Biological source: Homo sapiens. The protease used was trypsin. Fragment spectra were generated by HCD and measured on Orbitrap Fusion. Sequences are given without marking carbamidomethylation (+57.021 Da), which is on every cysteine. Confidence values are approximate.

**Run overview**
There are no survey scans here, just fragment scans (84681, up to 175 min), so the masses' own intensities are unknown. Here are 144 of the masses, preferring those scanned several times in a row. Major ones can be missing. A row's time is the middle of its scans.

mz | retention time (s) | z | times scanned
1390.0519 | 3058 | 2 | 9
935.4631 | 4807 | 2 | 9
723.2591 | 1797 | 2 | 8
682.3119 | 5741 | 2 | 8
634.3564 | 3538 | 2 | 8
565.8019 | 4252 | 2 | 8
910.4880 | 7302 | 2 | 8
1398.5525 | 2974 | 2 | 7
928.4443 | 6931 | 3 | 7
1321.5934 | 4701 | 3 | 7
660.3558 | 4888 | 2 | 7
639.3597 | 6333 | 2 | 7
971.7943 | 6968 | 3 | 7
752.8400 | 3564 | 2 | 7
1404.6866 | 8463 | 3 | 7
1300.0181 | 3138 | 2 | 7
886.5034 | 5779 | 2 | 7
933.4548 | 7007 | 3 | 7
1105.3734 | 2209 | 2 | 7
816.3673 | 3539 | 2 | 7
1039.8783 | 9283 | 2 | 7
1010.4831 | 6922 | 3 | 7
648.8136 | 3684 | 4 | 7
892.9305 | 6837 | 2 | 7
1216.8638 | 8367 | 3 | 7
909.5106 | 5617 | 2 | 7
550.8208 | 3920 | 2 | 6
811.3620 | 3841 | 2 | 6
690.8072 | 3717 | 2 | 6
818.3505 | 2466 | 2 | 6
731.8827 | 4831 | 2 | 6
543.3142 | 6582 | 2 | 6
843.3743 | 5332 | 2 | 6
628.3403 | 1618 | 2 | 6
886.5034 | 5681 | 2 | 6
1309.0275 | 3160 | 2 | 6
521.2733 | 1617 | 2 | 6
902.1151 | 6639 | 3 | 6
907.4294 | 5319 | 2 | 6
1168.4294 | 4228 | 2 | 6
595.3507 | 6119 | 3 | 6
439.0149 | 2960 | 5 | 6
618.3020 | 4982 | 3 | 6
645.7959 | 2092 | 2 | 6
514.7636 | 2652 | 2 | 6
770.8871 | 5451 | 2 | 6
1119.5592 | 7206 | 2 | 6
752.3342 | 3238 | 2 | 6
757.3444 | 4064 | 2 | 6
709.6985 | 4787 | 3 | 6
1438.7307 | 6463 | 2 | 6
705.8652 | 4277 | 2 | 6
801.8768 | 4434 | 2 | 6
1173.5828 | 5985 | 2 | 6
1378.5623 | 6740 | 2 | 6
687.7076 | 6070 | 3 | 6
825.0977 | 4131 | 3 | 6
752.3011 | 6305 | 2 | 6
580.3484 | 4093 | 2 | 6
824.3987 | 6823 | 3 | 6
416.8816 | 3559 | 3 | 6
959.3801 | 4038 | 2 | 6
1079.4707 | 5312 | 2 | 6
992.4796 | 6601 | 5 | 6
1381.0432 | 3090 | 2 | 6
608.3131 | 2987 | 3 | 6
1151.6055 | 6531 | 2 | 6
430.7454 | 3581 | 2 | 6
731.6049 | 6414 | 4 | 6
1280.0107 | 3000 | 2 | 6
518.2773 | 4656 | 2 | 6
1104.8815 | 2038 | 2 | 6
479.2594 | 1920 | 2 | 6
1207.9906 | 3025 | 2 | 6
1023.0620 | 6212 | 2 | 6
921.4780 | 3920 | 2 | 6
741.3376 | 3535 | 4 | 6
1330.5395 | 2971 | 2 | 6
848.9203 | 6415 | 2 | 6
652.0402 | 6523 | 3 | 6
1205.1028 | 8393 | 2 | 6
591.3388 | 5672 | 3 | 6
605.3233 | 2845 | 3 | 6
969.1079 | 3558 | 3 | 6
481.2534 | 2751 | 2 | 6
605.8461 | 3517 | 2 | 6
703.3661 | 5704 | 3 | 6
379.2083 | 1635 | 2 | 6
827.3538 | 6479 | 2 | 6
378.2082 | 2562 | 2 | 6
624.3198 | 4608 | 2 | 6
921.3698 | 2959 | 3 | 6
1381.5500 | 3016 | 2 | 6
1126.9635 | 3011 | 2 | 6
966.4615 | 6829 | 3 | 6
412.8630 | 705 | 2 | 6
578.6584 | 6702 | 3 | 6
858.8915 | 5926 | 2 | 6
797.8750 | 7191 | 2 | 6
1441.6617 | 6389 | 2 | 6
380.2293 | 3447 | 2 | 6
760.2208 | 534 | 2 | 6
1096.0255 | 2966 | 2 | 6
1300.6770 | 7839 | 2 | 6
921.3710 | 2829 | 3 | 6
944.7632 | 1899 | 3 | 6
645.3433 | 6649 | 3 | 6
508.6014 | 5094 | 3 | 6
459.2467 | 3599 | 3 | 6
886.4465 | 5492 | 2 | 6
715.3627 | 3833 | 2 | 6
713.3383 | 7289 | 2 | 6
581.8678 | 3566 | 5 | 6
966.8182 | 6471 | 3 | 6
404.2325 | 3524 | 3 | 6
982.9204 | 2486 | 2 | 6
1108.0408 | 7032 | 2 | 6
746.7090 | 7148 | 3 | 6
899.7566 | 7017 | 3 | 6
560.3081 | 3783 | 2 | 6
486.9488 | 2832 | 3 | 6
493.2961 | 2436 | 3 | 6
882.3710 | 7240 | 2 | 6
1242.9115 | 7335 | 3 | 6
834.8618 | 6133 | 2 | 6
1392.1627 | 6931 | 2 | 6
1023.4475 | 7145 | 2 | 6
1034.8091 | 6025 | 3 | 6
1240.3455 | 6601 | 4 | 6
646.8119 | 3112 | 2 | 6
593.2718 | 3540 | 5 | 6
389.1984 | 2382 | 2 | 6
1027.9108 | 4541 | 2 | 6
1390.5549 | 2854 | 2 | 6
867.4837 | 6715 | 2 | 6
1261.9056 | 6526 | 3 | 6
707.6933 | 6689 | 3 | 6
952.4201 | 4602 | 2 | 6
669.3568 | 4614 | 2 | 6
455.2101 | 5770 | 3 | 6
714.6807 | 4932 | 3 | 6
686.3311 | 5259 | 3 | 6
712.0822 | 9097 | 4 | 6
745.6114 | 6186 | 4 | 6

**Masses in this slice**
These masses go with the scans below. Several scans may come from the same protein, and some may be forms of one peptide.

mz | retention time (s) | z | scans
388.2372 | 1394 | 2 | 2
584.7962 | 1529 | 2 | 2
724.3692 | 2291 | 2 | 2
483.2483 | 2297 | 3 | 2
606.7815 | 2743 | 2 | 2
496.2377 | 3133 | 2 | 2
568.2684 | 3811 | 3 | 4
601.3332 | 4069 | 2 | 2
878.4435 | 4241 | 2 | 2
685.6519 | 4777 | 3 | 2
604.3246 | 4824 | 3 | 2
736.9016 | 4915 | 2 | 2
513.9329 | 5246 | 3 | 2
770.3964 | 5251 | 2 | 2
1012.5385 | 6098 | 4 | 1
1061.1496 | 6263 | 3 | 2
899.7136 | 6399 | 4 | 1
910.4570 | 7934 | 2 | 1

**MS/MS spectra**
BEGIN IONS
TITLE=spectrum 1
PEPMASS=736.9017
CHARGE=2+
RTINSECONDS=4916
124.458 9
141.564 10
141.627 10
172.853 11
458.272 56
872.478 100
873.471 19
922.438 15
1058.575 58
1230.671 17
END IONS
First choice: ELTASVTEAIPVSR
Estimated probability: 0.90
Explained peaks: [(458.272, "y4"), (872.478, "y8"), (1058.575, "y10"), (1230.671, "y12")]

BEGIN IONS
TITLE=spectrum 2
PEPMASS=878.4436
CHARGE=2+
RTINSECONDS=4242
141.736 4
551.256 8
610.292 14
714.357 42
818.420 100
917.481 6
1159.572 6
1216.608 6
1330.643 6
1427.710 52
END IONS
First choice: AVGTPGGGGGGAVPGISAMSR
Estimated probability: 0.90
Explained peaks: [(551.256, "y5"), (714.357, "y17^2+"), (818.420, "y8"), (917.481, "y9"), (1159.572, "y13"), (1216.608, "y14"), (1330.643, "y16"), (1427.710, "y17")]

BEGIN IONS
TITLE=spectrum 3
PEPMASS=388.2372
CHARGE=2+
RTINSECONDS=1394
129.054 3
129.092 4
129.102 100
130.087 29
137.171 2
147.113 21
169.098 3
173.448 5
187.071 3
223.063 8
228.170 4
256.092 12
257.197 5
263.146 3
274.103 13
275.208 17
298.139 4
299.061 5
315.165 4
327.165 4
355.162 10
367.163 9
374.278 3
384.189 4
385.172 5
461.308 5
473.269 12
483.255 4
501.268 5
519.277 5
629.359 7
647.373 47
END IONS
First choice: KGESVKK
Estimated probability: 0.99
Explained peaks: [(129.102, "y1-H2O"), (130.087, "y1-NH3"), (147.113, "y1"), (169.098, "b2-NH3"), (187.071, "GE internal"), (228.170, "VK internal"), (256.092, "GES-H2O internal"), (257.197, "y2-H2O"), (274.103, "GES internal"), (275.208, "y2"), (298.139, "b3-NH3"), (315.165, "b3"), (374.278, "y3"), (384.189, "b4-H2O"), (385.172, "b4-NH3"), (461.308, "y4"), (473.269, "a5"), (483.255, "b5-H2O"), (501.268, "b5"), (629.359, "b6"), (647.373, "y6")]

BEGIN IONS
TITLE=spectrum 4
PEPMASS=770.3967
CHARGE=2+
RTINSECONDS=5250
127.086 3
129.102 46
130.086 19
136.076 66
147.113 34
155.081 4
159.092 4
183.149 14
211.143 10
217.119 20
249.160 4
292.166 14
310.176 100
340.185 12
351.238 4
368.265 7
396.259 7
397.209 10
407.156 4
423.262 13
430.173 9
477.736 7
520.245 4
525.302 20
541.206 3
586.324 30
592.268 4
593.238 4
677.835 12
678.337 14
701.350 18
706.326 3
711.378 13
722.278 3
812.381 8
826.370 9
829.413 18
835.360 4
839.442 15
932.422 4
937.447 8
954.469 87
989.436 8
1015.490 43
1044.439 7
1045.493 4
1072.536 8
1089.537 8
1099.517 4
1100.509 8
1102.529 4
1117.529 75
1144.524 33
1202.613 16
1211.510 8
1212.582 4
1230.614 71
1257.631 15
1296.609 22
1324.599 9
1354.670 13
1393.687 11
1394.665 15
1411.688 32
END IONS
First choice: KGPLEWQDYIYK
Estimated probability: 0.99
Explained peaks: [(127.086, "GP-CO internal"), (129.102, "y1-H2O"), (130.086, "y1-NH3"), (136.076, "imm(Y)"), (147.113, "y1"), (155.081, "GP internal"), (159.092, "imm(W)"), (183.149, "PL-CO internal"), (211.143, "PL internal"), (292.166, "y2-H2O"), (310.176, "y2"), (340.185, "PLE internal"), (368.265, "a4"), (396.259, "b4"), (397.209, "GPLE internal"), (407.156, "QDY internal"), (423.262, "y3"), (430.173, "WQD internal"), (477.736, "b8^2+"), (525.302, "b5"), (586.324, "y4"), (593.238, "WQDY internal"), (677.835, "y10^2+"), (678.337, "y10^2+ iso1"), (701.350, "y5"), (711.378, "b6"), (812.381, "y6-NH3"), (829.413, "y6"), (839.442, "b7"), (937.447, "b8-NH3"), (954.469, "b8"), (1015.490, "y7"), (1089.537, "a9"), (1099.517, "b9-H2O"), (1100.509, "b9-NH3"), (1117.529, "b9"), (1144.524, "y8"), (1202.613, "a10"), (1230.614, "b10"), (1257.631, "y9"), (1354.670, "y10"), (1393.687, "b11"), (1394.665, "y11-NH3"), (1411.688, "y11")]

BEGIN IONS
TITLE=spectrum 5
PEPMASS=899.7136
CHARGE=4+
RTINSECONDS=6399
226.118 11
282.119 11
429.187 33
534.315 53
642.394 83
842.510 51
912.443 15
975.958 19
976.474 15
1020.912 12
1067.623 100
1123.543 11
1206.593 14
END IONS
First choice: SGHFPWTVPSQEYSHPLPPTPSVPQSLPSLAVR
Estimated probability: 0.90
Explained peaks: [(226.118, "PQ internal"), (282.119, "b3"), (429.187, "b4"), (534.315, "y10^2+"), (642.394, "y6"), (842.510, "y8"), (912.443, "b8"), (975.958, "b17^2+"), (1067.623, "y10"), (1123.543, "b20^2+")]

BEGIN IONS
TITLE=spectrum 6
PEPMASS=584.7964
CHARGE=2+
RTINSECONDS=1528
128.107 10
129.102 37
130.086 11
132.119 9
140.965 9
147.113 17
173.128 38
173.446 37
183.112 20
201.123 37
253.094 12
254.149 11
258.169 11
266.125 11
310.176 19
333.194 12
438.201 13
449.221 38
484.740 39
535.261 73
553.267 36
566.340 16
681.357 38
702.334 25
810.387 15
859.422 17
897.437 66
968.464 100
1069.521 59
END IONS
First choice: VTASEKNEYK
Estimated probability: 0.99
Explained peaks: [(129.102, "y1-H2O"), (130.086, "y1-NH3"), (147.113, "y1"), (173.128, "a2"), (183.112, "b2-H2O"), (201.123, "b2"), (254.149, "b3-H2O"), (310.176, "y2"), (449.221, "y7^2+"), (484.740, "y8^2+"), (535.261, "y9^2+"), (553.267, "y4"), (681.357, "y5"), (810.387, "y6"), (859.422, "b8"), (897.437, "y7"), (968.464, "y8"), (1069.521, "y9")]

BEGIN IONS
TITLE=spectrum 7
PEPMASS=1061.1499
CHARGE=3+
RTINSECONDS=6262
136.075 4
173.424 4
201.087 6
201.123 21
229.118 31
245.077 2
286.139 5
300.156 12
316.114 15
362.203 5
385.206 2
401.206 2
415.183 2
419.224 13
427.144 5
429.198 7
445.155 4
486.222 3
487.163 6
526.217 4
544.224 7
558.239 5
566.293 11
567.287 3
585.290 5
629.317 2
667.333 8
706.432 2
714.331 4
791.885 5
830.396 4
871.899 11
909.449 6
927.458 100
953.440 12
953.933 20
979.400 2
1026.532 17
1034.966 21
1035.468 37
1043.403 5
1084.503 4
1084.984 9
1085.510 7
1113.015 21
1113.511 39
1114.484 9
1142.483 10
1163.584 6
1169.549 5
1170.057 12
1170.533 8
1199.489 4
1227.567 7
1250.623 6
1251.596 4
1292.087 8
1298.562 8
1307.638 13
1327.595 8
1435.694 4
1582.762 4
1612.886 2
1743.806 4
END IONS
First choice: PYECSECGRAFSQSSNLSQHQRIHM[Oxidation]R
Estimated probability: 0.35
Explained peaks: [(136.075, "imm(Y)")]

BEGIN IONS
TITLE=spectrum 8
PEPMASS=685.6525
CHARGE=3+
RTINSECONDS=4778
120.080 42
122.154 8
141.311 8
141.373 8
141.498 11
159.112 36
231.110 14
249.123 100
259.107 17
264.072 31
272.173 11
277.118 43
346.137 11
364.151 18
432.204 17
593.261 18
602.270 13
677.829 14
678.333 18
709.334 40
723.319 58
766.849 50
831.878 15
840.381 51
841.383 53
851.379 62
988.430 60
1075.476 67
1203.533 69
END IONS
First choice: EFVFDTIQSHQYQCPR
Estimated probability: 0.99
Explained peaks: [(120.080, "imm(F)"), (249.123, "a2"), (259.107, "b2-H2O"), (272.173, "y2"), (277.118, "b2"), (346.137, "FDT-H2O internal"), (364.151, "FDT internal"), (432.204, "y3"), (593.261, "y9-H2O^2+"), (602.270, "y9^2+"), (709.334, "y11^2+"), (723.319, "y5"), (766.849, "y12^2+"), (831.878, "y13-NH3^2+"), (840.381, "y13^2+"), (851.379, "y6"), (988.430, "y7"), (1075.476, "y8"), (1203.533, "y9")]

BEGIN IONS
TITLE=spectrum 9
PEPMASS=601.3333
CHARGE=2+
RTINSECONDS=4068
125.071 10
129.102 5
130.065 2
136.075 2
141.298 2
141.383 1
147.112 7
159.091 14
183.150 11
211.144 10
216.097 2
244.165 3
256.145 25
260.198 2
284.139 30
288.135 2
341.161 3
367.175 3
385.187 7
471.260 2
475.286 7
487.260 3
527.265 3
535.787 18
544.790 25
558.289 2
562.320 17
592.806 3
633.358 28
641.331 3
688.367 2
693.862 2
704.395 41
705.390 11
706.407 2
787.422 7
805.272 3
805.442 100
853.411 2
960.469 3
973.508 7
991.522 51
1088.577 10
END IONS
First choice: IPWTAASSQLK
Estimated probability: 0.99
Explained peaks: [(129.102, "y1-H2O"), (147.112, "y1"), (159.091, "imm(W)"), (183.150, "a2"), (211.144, "b2"), (216.097, "SQ internal"), (256.145, "PW-CO internal"), (260.198, "y2"), (284.139, "PW internal"), (288.135, "WT internal"), (367.175, "PWT-H2O internal"), (385.187, "PWT internal"), (475.286, "y4"), (487.260, "y9-H2O^2+"), (527.265, "PWTAA internal"), (535.787, "y10-H2O^2+"), (544.790, "y10^2+"), (562.320, "y5"), (633.358, "y6"), (704.395, "y7"), (805.442, "y8"), (973.508, "y9-H2O"), (991.522, "y9"), (1088.577, "y10")]

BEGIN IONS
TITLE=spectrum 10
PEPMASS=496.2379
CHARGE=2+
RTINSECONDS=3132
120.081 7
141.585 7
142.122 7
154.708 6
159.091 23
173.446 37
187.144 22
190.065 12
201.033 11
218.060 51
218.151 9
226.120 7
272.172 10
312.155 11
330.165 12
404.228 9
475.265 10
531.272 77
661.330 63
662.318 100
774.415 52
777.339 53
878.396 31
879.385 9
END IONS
First choice: GCIGEAWAK
Estimated probability: 0.99
Explained peaks: [(159.091, "imm(W)"), (190.065, "a2"), (218.060, "b2"), (218.151, "y2"), (404.228, "y3"), (475.265, "y4"), (661.330, "y6"), (774.415, "y7")]

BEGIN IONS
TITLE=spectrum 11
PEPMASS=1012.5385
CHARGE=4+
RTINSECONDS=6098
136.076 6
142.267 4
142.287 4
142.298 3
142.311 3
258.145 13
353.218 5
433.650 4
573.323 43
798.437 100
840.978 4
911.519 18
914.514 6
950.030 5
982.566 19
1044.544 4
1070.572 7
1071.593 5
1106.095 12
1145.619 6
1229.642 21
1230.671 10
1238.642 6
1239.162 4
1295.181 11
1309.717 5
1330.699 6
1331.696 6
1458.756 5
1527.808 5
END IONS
First choice: GVTIPYRPKPSSSPVIFAGGQAYTIQGQYAIPQPDLTK picked at isotope +1
Estimated probability: 0.15
Also possible: GVTIPYR[Deamidated]PKPSSSPVIFAGGQAYTIQGQYAIPQPDLTK (0.15)
Either deamidation, or the instrument picked a heavier isotope.
Explained peaks (first sequence): [(136.076, "imm(Y)"), (258.145, "b3"), (353.218, "b4-H2O"), (573.323, "y5"), (798.437, "y7"), (911.519, "y8"), (1070.572, "b21^2+"), (1106.095, "b22^2+"), (1145.619, "y10"), (1229.642, "b24-NH3^2+"), (1330.699, "y12"), (1331.696, "y12 iso1"), (1458.756, "y13")]

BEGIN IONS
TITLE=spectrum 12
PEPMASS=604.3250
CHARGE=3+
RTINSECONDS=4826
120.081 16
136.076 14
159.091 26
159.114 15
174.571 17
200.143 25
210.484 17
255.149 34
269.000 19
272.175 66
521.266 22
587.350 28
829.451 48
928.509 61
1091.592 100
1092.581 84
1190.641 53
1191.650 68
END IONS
First choice: WLPSHVYVNQGEILR
Estimated probability: 0.90
Explained peaks: [(136.076, "imm(Y)"), (159.091, "imm(W)"), (272.175, "a2"), (587.350, "y5"), (829.451, "y7"), (928.509, "y8"), (1091.592, "y9"), (1190.641, "y10"), (1191.650, "y10 iso1")]

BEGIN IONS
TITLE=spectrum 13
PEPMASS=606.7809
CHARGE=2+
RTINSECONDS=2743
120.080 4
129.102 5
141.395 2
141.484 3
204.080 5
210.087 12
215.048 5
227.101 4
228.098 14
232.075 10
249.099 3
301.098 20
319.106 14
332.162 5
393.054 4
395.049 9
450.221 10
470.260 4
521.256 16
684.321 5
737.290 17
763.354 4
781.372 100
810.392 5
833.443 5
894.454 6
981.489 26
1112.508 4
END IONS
First choice: ACSLAKTAFDE
Estimated probability: 0.70
Explained peaks: [(120.080, "imm(F)"), (204.080, "a2"), (232.075, "b2"), (301.098, "b3-H2O"), (319.106, "b3"), (781.372, "y7"), (894.454, "y8"), (981.489, "y9")]

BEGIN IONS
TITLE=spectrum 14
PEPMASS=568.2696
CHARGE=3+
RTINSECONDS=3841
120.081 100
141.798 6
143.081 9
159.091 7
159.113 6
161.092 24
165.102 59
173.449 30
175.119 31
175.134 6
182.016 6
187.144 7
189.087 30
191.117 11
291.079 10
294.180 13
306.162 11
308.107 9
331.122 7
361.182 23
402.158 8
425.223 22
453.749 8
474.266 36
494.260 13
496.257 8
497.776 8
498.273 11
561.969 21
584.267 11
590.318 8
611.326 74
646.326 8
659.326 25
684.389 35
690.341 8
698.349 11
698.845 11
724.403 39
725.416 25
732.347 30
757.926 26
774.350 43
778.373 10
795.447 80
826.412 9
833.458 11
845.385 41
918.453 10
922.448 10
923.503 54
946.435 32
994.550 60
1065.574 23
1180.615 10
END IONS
First choice: FCSENAAQALHLGER
Estimated probability: 0.99
Explained peaks: [(120.081, "imm(F)"), (143.081, "AA internal"), (175.119, "y1"), (306.162, "y5^2+"), (308.107, "b2"), (331.122, "SEN internal"), (361.182, "y3"), (402.158, "SENA internal"), (453.749, "y8-NH3^2+"), (474.266, "y4"), (497.776, "y9^2+"), (590.318, "y11^2+"), (611.326, "y5"), (646.326, "y12-NH3^2+"), (698.349, "y13^2+"), (698.845, "y13^2+ iso1"), (724.403, "y6"), (778.373, "y14^2+"), (795.447, "y7"), (923.503, "y8"), (994.550, "y9"), (1065.574, "y10")]
Apparently also in the isolation window: TSTADYAMFK/2 at m/z 567.76, with b2 189.087, y2 294.180, y3 425.223, y4 496.257, y6 774.350, y7 845.385, y8 946.435

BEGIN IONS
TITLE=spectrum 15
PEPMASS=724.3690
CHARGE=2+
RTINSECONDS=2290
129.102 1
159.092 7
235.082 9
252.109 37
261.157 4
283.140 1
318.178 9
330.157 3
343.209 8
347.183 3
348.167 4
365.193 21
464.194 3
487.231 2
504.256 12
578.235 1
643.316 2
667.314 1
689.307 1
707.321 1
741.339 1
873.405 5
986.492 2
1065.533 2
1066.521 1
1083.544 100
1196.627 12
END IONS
First choice: NHIPITEQGDAPR
Estimated probability: 0.99
Explained peaks: [(235.082, "b2-NH3"), (252.109, "b2"), (343.209, "y3"), (347.183, "b3-H2O"), (348.167, "b3-NH3"), (365.193, "b3"), (643.316, "y6"), (873.405, "y8"), (986.492, "y9"), (1065.533, "y10-H2O"), (1066.521, "y10-NH3"), (1083.544, "y10"), (1196.627, "y11")]

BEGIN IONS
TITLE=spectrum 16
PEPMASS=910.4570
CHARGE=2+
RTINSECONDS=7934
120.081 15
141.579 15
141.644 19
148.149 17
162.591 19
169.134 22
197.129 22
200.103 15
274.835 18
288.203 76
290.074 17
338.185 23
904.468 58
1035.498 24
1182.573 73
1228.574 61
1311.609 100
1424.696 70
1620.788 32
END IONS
First choice: AQPVIEFMCEVLDIR
Estimated probability: 0.99
Explained peaks: [(120.081, "imm(F)"), (169.134, "PV-CO internal"), (197.129, "PV internal"), (200.103, "b2"), (288.203, "y2"), (904.468, "y7"), (1035.498, "y8"), (1182.573, "y9"), (1311.609, "y10"), (1424.696, "y11")]

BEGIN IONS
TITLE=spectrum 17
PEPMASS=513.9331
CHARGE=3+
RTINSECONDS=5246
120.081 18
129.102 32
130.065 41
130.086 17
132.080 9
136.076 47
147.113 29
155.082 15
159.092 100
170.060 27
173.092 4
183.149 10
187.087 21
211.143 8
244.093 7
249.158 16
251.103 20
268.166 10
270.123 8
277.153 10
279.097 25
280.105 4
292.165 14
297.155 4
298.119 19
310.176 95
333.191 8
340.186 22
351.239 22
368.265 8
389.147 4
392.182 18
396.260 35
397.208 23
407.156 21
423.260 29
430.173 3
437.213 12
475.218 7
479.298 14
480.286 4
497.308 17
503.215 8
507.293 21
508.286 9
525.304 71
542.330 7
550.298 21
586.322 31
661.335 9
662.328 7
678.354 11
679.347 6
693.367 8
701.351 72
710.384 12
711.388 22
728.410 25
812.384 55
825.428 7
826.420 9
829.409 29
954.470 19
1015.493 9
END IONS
Same neutral mass as scan 4, at another charge and at about the same time. Recurring here: that scan's b8, y1, y2, y3, y4, y5, y6 and y7.
First choice: KGPLEWQDYIYK
Estimated probability: 0.99
Explained peaks: [(129.102, "y1-H2O"), (130.086, "y1-NH3"), (136.076, "imm(Y)"), (147.113, "y1"), (155.082, "GP internal"), (159.092, "imm(W)"), (183.149, "PL-CO internal"), (211.143, "PL internal"), (244.093, "QD internal"), (249.158, "YI-CO internal"), (251.103, "DY-CO internal"), (268.166, "GPL internal"), (277.153, "YI internal"), (279.097, "DY internal"), (292.165, "y2-H2O"), (310.176, "y2"), (340.186, "PLE internal"), (368.265, "a4"), (392.182, "DYI internal"), (396.260, "b4"), (397.208, "GPLE internal"), (407.156, "QDY internal"), (423.260, "y3"), (430.173, "WQD internal"), (497.308, "a5"), (507.293, "b5-H2O"), (525.304, "b5"), (586.322, "y4"), (693.367, "b6-H2O"), (701.351, "y5"), (711.388, "b6"), (812.384, "y6-NH3"), (829.409, "y6"), (954.470, "b8"), (1015.493, "y7")]

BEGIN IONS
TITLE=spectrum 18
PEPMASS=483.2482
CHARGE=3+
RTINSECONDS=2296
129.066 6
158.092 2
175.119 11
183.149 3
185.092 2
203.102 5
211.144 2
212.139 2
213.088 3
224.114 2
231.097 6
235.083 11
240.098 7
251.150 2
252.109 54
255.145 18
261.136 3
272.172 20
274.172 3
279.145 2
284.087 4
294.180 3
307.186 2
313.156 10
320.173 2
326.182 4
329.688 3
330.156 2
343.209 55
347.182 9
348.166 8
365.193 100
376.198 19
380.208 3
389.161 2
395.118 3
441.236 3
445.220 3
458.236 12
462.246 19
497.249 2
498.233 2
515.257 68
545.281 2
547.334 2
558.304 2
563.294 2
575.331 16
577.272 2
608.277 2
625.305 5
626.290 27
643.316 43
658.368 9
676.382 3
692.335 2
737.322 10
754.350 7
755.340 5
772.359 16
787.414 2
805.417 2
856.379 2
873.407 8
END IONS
The same neutral mass as scan 15, in a different charge state and at about the same time. Recurring here: scan 15's b2, b3, y3, y6 and y8.
First choice: NHIPITEQGDAPR
Estimated probability: 0.99
Explained peaks: [(158.092, "y1-NH3"), (175.119, "y1"), (183.149, "IP-CO internal"), (203.102, "TE-CO internal"), (211.144, "IP internal"), (213.088, "TE-H2O internal"), (224.114, "a2"), (231.097, "TE internal"), (235.083, "b2-NH3"), (251.150, "HI internal"), (252.109, "b2"), (255.145, "y2-NH3"), (272.172, "y2"), (313.156, "y6-H2O^2+"), (326.182, "y3-NH3"), (329.688, "b6-H2O^2+"), (343.209, "y3"), (347.182, "b3-H2O"), (348.166, "b3-NH3"), (365.193, "b3"), (441.236, "PITE internal"), (445.220, "b4-NH3"), (458.236, "y4"), (462.246, "b4"), (497.249, "y5-H2O"), (498.233, "y5-NH3"), (515.257, "y5"), (547.334, "a5"), (558.304, "b5-NH3"), (575.331, "b5"), (625.305, "y6-H2O"), (626.290, "y6-NH3"), (643.316, "y6"), (658.368, "b6-H2O"), (676.382, "b6"), (754.350, "y7-H2O"), (772.359, "y7"), (787.414, "b7-H2O"), (805.417, "b7"), (856.379, "y8-NH3"), (873.407, "y8")]

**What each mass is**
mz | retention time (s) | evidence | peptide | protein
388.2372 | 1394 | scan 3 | KGESVKK | PCBP2
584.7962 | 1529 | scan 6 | VTASEKNEYK | GEMIN6
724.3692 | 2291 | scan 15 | NHIPITEQGDAPR | GEMIN6
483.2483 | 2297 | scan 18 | NHIPITEQGDAPR | GEMIN6
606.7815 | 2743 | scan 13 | ACSLAKTAFDE (uncertain) | YWHAB (or a close relative), if the peptide is right
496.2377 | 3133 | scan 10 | GCIGEAWAK | TRIM8
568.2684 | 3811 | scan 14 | FCSENAAQALHLGER | TRIM8
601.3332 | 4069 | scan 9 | IPWTAASSQLK | SLIRP
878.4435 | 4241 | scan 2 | AVGTPGGGGGGAVPGISAMSR | PRRC2A
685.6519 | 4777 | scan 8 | EFVFDTIQSHQYQCPR | TRAF4
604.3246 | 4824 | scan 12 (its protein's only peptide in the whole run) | WLPSHVYVNQGEILR | PTOV1 (rests on one peptide)
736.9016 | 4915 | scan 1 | ELTASVTEAIPVSR | PRRC2A
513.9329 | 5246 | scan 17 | KGPLEWQDYIYK | GEMIN6
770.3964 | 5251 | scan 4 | KGPLEWQDYIYK | GEMIN6
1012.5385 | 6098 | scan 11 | GVTIPYRPKPSSSPVIFAGGQAYTIQGQYAIPQPDLTK picked at isotope +1 (only a guess) | a variant or close relative of PCBP2, if the peptide is right
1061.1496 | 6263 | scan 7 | PYECSECGRAFSQSSNLSQHQRIHM[Oxidation]R (only a guess) | -
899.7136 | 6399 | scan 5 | SGHFPWTVPSQEYSHPLPPTPSVPQSLPSLAVR | TRIM8
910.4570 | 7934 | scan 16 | AQPVIEFMCEVLDIR | AGO1

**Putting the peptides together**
- Scans 1 and 2: 2 peptides of Protein PRRC2A (PRRC2A, P48634). These scans cover residues 1350-1370 and 1784-1797 of its 2157 residues.
- Scans 4, 6, 15, 17 and 18: 3 peptides of Gem-associated protein 6 (GEMIN6, Q8WXD5). These scans cover residues 7-18, 22-31 and 113-125 of its 167 residues.
- Scans 5, 10 and 14: 3 peptides of E3 ubiquitin-protein ligase TRIM8 (TRIM8, Q9BZR9). These scans cover residues 37-45, 261-275 and 490-522 of its 551 residues.